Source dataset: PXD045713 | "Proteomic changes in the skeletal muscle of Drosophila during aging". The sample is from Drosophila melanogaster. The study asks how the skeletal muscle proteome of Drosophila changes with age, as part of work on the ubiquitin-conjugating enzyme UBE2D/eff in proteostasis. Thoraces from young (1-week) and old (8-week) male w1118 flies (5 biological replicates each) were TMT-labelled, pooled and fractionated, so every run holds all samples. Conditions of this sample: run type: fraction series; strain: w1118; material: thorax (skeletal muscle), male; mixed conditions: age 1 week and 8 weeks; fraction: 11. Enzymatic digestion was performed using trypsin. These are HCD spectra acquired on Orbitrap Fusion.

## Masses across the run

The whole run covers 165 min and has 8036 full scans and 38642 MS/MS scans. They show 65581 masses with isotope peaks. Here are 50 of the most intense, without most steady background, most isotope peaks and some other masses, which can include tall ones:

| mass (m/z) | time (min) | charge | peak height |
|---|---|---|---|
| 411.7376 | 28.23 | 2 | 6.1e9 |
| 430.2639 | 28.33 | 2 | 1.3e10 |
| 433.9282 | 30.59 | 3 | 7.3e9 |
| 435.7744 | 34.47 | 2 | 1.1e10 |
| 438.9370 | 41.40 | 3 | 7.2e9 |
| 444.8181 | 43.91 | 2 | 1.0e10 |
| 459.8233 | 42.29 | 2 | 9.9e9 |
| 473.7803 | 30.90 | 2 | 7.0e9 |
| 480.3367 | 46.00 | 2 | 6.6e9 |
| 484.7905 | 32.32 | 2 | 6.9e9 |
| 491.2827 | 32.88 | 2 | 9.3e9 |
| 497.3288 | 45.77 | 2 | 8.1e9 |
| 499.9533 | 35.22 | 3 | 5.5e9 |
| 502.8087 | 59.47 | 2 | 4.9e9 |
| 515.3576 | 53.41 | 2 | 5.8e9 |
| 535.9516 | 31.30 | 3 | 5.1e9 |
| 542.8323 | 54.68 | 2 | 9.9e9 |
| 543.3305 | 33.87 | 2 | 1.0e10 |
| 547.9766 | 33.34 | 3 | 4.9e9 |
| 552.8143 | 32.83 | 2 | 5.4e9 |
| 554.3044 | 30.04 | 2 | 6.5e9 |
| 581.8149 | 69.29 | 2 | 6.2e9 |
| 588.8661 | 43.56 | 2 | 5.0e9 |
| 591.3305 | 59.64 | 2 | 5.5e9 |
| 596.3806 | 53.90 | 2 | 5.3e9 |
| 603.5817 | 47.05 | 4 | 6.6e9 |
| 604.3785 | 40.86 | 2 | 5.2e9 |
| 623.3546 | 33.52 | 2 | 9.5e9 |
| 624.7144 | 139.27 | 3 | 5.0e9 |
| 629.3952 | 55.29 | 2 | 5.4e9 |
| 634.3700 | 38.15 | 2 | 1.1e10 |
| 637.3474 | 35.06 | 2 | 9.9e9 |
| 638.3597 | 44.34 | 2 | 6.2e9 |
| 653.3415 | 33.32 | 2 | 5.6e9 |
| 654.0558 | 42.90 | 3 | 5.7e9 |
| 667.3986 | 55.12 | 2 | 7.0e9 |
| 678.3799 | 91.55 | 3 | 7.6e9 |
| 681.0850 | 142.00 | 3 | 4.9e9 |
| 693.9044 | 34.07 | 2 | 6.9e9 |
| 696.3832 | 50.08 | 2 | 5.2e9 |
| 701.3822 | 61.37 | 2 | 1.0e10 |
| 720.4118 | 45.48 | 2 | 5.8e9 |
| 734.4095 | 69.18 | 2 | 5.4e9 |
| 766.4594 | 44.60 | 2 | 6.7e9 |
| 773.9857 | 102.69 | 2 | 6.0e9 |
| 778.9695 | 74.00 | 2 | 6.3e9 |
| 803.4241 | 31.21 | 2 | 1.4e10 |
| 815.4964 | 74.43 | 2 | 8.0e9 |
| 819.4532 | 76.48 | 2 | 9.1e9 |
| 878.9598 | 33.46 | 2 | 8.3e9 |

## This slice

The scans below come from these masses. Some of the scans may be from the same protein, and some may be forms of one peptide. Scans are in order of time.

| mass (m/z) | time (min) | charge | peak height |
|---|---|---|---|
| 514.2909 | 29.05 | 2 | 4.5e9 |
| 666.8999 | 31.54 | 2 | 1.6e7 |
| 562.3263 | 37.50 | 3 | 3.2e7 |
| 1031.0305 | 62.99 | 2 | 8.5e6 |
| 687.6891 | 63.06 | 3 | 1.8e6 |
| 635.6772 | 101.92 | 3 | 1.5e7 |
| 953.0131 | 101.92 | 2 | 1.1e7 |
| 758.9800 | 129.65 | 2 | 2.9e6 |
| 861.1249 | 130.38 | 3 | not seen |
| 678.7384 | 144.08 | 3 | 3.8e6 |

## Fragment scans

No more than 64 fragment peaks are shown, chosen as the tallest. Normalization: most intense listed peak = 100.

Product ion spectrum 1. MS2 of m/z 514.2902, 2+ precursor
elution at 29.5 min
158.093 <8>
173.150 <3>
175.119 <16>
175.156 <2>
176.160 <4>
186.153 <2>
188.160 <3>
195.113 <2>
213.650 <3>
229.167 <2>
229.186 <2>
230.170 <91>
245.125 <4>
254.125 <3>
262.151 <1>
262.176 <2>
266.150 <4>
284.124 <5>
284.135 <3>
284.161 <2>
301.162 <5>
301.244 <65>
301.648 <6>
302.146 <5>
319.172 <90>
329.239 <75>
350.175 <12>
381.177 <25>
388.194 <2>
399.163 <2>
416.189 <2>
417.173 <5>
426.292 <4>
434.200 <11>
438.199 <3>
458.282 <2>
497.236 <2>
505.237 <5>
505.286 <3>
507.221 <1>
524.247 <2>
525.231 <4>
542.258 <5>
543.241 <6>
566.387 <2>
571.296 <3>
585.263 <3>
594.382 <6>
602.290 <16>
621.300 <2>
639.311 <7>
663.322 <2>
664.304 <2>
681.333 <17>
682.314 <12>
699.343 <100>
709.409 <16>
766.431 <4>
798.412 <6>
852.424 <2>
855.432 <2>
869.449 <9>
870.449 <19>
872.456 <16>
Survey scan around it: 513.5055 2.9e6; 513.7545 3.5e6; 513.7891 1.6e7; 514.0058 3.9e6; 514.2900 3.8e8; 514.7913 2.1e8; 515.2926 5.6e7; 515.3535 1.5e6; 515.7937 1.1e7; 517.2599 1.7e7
Fragment assignments: y1 at 175.119, y2 at 262.151, y3 at 319.172, y4 at 434.200, y5 at 505.237, y6 at 602.290, y6²⁺ at 301.648, y7 at 699.343, y7²⁺ at 350.175, b1 at 329.239, b2 at 426.292, b4 at 594.382, b5 at 709.409, b6 at 766.431, y1-NH3 at 158.093, y2-NH3 at 245.125, y3-H2O at 301.162, y3-NH3 at 302.146, y4-H2O at 416.189, y4-NH3 at 417.173, y6-NH3 at 585.263, y7-H2O at 681.333, y7-NH3 at 682.314, a1 at 301.244, a4 at 566.387, precursor-H2O²⁺ at 505.286, int. PP at 195.113, int. PPA at 266.150, int. PAD at 284.124, int. PPAD at 381.177, int. PPADG at 438.199, int. PPADGS at 525.231, whole tag at 230.170
Best candidate: [+229.1629]-VPPADGSR (very high, 99%)

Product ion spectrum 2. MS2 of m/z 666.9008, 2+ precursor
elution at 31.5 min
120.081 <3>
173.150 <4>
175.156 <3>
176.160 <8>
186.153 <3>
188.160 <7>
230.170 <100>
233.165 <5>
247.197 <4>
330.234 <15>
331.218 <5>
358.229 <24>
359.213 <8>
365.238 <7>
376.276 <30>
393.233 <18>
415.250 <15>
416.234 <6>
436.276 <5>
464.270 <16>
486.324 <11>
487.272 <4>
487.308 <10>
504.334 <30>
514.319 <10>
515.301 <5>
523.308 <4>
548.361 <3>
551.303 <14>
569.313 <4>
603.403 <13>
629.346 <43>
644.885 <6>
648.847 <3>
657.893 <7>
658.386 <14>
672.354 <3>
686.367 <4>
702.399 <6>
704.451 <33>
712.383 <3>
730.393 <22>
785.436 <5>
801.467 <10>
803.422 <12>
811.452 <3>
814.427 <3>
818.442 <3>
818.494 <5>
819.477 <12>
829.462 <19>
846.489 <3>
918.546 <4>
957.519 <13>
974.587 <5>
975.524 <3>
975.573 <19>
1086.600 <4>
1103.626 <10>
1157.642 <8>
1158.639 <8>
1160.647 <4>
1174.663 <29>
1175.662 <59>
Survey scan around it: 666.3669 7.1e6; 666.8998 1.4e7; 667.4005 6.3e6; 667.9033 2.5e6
Fragment assignments: y1 at 376.276, y3 at 548.361, y6 at 918.546, y7 at 975.573, b1 at 358.229, b2 at 415.250, b4 at 672.354, b5 at 785.436, b7 at 957.519, a1 at 330.234, precursor-H2O²⁺ at 657.893, precursor-NH3²⁺ at 658.386, whole tag at 230.170
Best candidate: [+229.1629]-QGQELATK[+229.1629] (very high, 99%)

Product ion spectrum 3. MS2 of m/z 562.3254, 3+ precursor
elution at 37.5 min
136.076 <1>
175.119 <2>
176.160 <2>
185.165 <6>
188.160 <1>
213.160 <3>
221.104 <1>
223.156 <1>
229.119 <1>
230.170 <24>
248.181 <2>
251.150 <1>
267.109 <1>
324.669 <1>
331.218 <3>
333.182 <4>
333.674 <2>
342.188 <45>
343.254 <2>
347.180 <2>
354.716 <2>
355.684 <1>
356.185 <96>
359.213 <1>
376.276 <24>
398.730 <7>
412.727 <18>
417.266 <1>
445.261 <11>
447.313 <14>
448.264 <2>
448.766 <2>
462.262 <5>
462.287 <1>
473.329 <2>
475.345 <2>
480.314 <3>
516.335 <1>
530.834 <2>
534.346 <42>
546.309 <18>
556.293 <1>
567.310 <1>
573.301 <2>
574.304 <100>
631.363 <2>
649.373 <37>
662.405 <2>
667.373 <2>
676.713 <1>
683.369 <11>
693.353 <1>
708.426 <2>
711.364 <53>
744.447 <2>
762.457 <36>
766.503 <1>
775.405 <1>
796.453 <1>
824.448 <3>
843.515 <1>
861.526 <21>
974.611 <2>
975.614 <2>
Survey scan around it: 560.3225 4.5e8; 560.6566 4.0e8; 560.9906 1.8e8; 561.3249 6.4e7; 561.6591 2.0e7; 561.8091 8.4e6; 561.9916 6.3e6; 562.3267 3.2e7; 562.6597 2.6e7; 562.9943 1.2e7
Fragment assignments: y1 at 376.276, y2 at 447.313, y3 at 534.346, y4 at 649.373, y5 at 762.457, y6 at 861.526, y7 at 974.611, b1 at 331.218, b2 at 445.261, b3 at 574.304, b4 at 711.364, b4²⁺ at 356.185, b5 at 824.448, b5²⁺ at 412.727, b6²⁺ at 462.262, y3-H2O at 516.335, y4-H2O at 631.363, y5-H2O at 744.447, y6-H2O at 843.515, b3-H2O at 556.293, b4-H2O at 693.353, b4-H2O²⁺ at 347.180, b8-H2O²⁺ at 567.310, a2 at 417.266, a3 at 546.309, a4 at 683.369, a5 at 796.453, int. IV-CO at 185.165, int. IV at 213.160, int. HI-CO at 223.156, int. LD at 229.119, int. HI at 251.150, int. EH at 267.109, whole tag at 230.170, y7 iso1 at 975.614
Best candidate: [+229.1629]-TNEHIVLDSAK[+229.1629] (very high, 99%)

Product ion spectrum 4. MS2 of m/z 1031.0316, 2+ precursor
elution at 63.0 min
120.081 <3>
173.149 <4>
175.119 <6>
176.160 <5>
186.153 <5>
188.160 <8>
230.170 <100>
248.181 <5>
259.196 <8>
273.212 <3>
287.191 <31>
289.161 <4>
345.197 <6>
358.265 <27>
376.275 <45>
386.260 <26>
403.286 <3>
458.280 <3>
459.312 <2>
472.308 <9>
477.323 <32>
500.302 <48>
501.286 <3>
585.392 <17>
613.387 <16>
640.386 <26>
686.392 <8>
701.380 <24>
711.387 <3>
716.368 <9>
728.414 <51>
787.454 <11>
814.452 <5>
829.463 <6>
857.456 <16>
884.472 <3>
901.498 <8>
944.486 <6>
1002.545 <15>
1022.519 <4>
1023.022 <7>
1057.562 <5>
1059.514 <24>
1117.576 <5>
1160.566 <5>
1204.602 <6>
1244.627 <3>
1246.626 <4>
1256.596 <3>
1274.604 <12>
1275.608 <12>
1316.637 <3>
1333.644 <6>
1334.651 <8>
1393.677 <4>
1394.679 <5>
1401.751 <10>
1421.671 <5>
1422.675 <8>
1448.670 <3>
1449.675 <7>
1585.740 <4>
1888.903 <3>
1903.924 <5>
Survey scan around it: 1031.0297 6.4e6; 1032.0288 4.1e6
Fragment assignments: y1 at 376.275, y2 at 477.323, y3 at 640.386, y4 at 787.454, y5 at 901.498, y6 at 1002.545, y7 at 1117.576, y8 at 1204.602, y9 at 1333.644, y10 at 1448.670, b1 at 287.191, b2 at 386.260, b3 at 500.302, b4 at 613.387, b5 at 728.414, b6 at 857.456, b7 at 944.486, b8 at 1059.514, b9 at 1160.566, b10 at 1274.604, b11 at 1421.671, y2-H2O at 459.312, y5-NH3 at 884.472, b5-NH3 at 711.387, b10-H2O at 1256.596, a1 at 259.196, a2 at 358.265, a3 at 472.308, a4 at 585.392, a6 at 829.463, a11 at 1393.677, precursor-NH3²⁺ at 1022.519, immonium F at 120.081, whole tag at 230.170, precursor-NH3²⁺ iso1 at 1023.022, b10 iso1 at 1275.608, y9 iso1 at 1334.651, a11 iso1 at 1394.679, b11 iso1 at 1422.675
Best candidate: [+229.1629]-GVNIDESDTNFYTK[+229.1629] (very high, 99%)

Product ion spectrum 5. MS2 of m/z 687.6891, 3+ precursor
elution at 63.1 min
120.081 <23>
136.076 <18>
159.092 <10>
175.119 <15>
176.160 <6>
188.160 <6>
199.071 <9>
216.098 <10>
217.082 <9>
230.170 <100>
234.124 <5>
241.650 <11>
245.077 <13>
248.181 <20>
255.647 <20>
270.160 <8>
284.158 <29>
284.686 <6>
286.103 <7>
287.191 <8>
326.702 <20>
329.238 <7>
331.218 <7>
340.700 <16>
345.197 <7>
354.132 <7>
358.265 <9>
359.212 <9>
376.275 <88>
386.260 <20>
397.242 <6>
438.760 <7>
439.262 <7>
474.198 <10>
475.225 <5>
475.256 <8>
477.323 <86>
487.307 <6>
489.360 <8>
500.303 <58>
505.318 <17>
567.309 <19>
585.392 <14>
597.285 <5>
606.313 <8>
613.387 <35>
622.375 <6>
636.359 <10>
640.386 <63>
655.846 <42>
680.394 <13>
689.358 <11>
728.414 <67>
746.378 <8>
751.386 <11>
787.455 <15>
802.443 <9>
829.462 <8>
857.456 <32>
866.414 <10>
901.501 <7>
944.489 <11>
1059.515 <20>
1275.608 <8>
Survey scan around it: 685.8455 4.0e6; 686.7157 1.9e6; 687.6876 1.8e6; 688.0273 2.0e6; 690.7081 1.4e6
The same neutral mass as scan 4, at another charge and at about the same time. Recurring here: that scan's b6, b7, b8, y1, y2, y3, y4 and y5.
Fragment assignments: y1 at 376.275, y2 at 477.323, y3 at 640.386, y4 at 787.455, y5 at 901.501, b1 at 287.191, b2 at 386.260, b3 at 500.303, b4 at 613.387, b5 at 728.414, b6 at 857.456, b7 at 944.489, b8 at 1059.515, y3-H2O at 622.375, a2 at 358.265, a4 at 585.392, a6 at 829.462, int. ES-H2O at 199.071, int. TN at 216.098, int. ES at 217.082, int. DE at 245.077, immonium F at 120.081, immonium Y at 136.076, whole tag at 230.170
Best candidate: [+229.1629]-GVNIDESDTNFYTK[+229.1629] (very high, 99%)

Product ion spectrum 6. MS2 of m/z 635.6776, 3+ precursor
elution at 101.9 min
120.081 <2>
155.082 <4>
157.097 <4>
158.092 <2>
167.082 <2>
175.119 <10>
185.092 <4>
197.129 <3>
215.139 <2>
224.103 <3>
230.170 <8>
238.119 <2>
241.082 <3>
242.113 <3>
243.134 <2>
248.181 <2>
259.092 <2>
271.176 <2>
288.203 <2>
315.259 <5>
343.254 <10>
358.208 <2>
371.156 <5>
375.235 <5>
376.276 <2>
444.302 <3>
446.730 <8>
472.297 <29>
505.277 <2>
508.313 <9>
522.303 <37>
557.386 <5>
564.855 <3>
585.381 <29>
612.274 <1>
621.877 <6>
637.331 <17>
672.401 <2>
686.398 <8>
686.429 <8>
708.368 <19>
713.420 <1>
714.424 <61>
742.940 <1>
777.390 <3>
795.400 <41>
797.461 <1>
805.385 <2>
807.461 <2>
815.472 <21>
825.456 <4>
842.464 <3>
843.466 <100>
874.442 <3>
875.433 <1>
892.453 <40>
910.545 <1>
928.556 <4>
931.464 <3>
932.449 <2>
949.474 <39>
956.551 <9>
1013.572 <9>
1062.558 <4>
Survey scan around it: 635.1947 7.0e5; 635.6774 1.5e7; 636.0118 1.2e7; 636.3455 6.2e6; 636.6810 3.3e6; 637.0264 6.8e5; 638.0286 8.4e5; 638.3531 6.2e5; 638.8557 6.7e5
Fragment assignments: y1 at 175.119, y2 at 288.203, y3 at 375.235, y4 at 522.303, y5 at 637.331, y6 at 708.368, y7 at 795.400, y8 at 892.453, y8²⁺ at 446.730, y9 at 949.474, y10 at 1062.558, b1 at 343.254, b2 at 472.297, b3 at 585.381, b4 at 714.424, b5 at 843.466, b6 at 956.551, b7 at 1013.572, y1-NH3 at 158.092, y2-NH3 at 271.176, y3-NH3 at 358.208, y4-NH3 at 505.277, y7-H2O at 777.390, y8-H2O at 874.442, y8-NH3 at 875.433, y9-H2O at 931.464, y9-NH3 at 932.449, b5-H2O at 825.456, a1 at 315.259, a2 at 444.302, a3 at 557.386, a4 at 686.429, a5 at 815.472, a6 at 928.556, int. GP at 155.082, int. PS-CO at 157.097, int. PS-H2O at 167.082, int. PS at 185.092, int. EL-CO at 215.139, int. GPS-H2O at 224.103, int. EE-H2O at 241.082, int. GPS at 242.113, int. EL at 243.134, int. EE at 259.092, int. PSAD at 371.156, immonium F at 120.081, whole tag at 230.170
Best candidate: [+229.1629]-IELEEIGPSADFSIR (very high, 99%)

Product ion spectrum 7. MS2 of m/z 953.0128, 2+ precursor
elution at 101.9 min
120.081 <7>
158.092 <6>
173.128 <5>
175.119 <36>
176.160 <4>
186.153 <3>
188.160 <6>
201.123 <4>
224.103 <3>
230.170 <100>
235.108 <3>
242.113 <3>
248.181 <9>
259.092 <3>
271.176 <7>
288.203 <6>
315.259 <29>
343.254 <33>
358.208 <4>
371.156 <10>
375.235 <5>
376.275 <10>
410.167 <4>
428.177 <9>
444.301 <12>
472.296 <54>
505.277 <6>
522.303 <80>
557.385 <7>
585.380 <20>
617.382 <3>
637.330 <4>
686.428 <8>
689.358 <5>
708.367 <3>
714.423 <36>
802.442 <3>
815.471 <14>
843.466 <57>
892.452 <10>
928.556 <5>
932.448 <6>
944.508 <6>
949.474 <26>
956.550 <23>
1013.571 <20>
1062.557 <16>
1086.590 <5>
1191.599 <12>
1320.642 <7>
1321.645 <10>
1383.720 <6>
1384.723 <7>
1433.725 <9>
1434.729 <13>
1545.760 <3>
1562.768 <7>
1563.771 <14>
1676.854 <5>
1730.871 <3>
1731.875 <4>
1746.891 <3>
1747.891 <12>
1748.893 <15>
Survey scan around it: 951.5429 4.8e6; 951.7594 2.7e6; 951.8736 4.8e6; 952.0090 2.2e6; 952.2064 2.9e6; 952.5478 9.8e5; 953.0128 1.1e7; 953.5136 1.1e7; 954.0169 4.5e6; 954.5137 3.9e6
The same neutral mass as scan 6, at another charge and at about the same time. Recurring here: that scan's y2, y3, y4, y5, y6, y8, y9 and y10.
Fragment assignments: y1 at 175.119, y2 at 288.203, y3 at 375.235, y4 at 522.303, y5 at 637.330, y6 at 708.367, y8 at 892.452, y9 at 949.474, y10 at 1062.557, y11 at 1191.599, y12 at 1320.642, y13 at 1433.725, y14 at 1562.768, b1 at 343.254, b2 at 472.296, b3 at 585.380, b4 at 714.423, b5 at 843.466, b6 at 956.550, b7 at 1013.571, b11 at 1383.720, y1-NH3 at 158.092, y2-NH3 at 271.176, y3-NH3 at 358.208, y4-NH3 at 505.277, y9-NH3 at 932.448, a1 at 315.259, a2 at 444.301, a3 at 557.385, a4 at 686.428, a5 at 815.471, a6 at 928.556, int. SI-CO at 173.128, int. SI at 201.123, int. GPS-H2O at 224.103, int. FS at 235.108, int. GPS at 242.113, int. EE at 259.092, int. PSAD at 371.156, immonium F at 120.081, whole tag at 230.170, y12 iso1 at 1321.645, b11 iso1 at 1384.723, y13 iso1 at 1434.729
Best candidate: [+229.1629]-IELEEIGPSADFSIR (very high, 99%)

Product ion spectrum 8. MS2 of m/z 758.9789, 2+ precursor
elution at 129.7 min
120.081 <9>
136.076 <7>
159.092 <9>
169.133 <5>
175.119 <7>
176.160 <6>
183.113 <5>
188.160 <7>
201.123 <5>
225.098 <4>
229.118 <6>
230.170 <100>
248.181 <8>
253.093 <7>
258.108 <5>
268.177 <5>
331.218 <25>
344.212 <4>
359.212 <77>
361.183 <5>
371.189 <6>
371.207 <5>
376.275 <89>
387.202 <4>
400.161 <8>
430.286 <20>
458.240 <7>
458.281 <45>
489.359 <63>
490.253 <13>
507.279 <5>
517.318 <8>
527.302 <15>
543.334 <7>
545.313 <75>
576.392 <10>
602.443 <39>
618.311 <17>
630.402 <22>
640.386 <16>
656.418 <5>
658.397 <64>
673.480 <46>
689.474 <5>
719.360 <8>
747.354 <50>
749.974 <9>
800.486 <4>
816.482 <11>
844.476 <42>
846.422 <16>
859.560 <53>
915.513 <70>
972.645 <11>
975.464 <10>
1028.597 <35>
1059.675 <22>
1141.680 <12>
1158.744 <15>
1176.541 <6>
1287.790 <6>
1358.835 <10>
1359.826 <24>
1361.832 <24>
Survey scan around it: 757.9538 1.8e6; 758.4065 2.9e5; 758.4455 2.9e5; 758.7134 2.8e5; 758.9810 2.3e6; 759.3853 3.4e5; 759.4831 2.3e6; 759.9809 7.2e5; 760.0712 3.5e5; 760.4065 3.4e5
Fragment assignments: y1 at 376.275, y2 at 489.359, y3 at 602.443, y4 at 673.480, y5 at 859.560, y5²⁺ at 430.286, y6 at 972.645, y7 at 1059.675, y8 at 1158.744, b1 at 359.212, b2 at 458.281, b3 at 545.313, b4 at 658.397, b5 at 844.476, b6 at 915.513, b7 at 1028.597, b8 at 1141.680, b3-H2O at 527.302, b4-H2O at 640.386, a1 at 331.218, a3 at 517.318, a4 at 630.402, a5 at 816.482, precursor-H2O²⁺ at 749.974, int. SI-H2O at 183.113, int. SI at 201.123, int. IWA at 371.207, int. SIW at 387.202, int. SIWA at 458.240, immonium W at 159.092, whole tag at 230.170
Best candidate: [+229.1629]-EVSIWAILK[+229.1629] (very high, 99%)

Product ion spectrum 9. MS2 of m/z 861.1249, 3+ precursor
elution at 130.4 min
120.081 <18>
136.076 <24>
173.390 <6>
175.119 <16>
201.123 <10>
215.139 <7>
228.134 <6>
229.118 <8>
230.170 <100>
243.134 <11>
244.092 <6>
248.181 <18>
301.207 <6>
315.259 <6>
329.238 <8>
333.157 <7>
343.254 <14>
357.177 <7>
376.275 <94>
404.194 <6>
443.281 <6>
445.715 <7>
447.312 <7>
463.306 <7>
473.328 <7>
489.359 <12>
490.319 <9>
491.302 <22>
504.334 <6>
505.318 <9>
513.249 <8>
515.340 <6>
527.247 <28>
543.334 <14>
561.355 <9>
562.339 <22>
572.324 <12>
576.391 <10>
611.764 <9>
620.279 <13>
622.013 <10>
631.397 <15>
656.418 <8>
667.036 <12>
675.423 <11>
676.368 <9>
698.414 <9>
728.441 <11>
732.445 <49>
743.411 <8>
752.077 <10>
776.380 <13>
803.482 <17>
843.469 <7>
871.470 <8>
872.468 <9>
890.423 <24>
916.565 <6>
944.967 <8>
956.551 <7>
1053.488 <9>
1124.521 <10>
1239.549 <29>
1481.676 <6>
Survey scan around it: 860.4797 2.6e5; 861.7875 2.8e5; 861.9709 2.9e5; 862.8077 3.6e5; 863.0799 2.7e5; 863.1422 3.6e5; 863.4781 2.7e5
Fragment assignments: y1 at 376.275, y2 at 491.302, y3 at 562.339, y4 at 675.423, y5 at 732.445, y6 at 803.482, y7 at 916.565, b2 at 443.281, b3 at 572.324, b5 at 776.380, b6 at 890.423, b7 at 1053.488, b8 at 1124.521, b9 at 1239.549, b11 at 1481.676, int. GLAD at 357.177, immonium Y at 136.076, whole tag at 230.170
Best candidate: [+229.1629]-NVEGM[+15.9949]NYADIEIALAGLADK[+229.1629] (very high, 98%)

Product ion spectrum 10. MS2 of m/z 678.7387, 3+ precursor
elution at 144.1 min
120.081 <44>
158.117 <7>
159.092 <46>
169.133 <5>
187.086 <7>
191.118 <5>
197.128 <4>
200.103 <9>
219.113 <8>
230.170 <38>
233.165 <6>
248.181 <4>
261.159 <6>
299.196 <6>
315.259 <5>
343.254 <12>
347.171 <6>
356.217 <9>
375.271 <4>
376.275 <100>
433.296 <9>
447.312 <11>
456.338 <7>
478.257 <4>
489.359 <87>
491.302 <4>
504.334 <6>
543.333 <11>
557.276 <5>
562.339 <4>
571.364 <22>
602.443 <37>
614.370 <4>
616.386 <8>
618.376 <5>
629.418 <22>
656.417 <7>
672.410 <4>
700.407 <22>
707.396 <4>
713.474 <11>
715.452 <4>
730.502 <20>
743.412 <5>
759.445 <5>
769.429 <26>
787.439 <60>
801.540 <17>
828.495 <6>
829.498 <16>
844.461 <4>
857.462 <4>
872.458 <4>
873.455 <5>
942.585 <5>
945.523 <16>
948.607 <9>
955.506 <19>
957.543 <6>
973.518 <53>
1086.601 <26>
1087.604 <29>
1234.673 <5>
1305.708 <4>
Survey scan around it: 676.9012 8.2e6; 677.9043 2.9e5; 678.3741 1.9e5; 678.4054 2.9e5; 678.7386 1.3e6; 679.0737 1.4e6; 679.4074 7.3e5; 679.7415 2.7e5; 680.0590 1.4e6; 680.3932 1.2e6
Fragment assignments: y1 at 376.275, y2 at 489.359, y3 at 602.443, y4 at 730.502, y5 at 801.540, y6 at 948.607, b1 at 343.254, b2 at 456.338, b3 at 571.364, b4 at 700.407, b5 at 787.439, b6 at 973.518, b7 at 1086.601, y4-NH3 at 713.474, b5-H2O at 769.429, b6-H2O at 955.506, a1 at 315.259, a4 at 672.410, a5 at 759.445, a6 at 945.523, int. FA-CO at 191.118, int. AQ at 200.103, int. FA at 219.113, int. LF-CO at 233.165, int. LF at 261.159, int. FAQ at 347.171, immonium F at 120.081, immonium W at 159.092, whole tag at 230.170, b7 iso1 at 1087.604
Best candidate: [+229.1629]-IIDESWLFAQLIK[+229.1629] (very high, 99%)

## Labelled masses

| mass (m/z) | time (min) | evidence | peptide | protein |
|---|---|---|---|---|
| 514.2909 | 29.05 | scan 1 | [+229.1629]-VPPADGSR | Dlst |
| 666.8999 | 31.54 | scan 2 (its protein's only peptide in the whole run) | [+229.1629]-QGQELATK[+229.1629] | ADD1 (rests on one peptide) |
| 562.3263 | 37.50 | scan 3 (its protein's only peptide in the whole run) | [+229.1629]-TNEHIVLDSAK[+229.1629] | Tbcc (rests on one peptide) |
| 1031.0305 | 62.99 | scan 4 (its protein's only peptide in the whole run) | [+229.1629]-GVNIDESDTNFYTK[+229.1629] | Gprk2 (rests on one peptide) |
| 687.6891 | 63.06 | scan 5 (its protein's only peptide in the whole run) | [+229.1629]-GVNIDESDTNFYTK[+229.1629] | Gprk2 (rests on one peptide) |
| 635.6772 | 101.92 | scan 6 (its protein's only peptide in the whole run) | [+229.1629]-IELEEIGPSADFSIR | Non3 (rests on one peptide) |
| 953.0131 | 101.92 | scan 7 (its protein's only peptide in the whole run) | [+229.1629]-IELEEIGPSADFSIR | Non3 (rests on one peptide) |
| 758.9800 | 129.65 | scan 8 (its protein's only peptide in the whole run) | [+229.1629]-EVSIWAILK[+229.1629] | Oxysterol-binding protein (A0A0B4LGH8) (rests on one peptide) |
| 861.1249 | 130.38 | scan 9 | [+229.1629]-NVEGM[+15.9949]NYADIEIALAGLADK[+229.1629] | Dlst |
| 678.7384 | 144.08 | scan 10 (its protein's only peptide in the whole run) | [+229.1629]-IIDESWLFAQLIK[+229.1629] | htt (rests on one peptide) |

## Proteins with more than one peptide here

- Scans 1 and 9: 2 peptides of Dihydrolipoyllysine-residue succinyltransferase component of 2-oxoglutarate dehydrogenase complex, mitochondrial (Dlst, Q9VGQ1). These scans cover residues 224-231 and 349-368 of its 468 residues.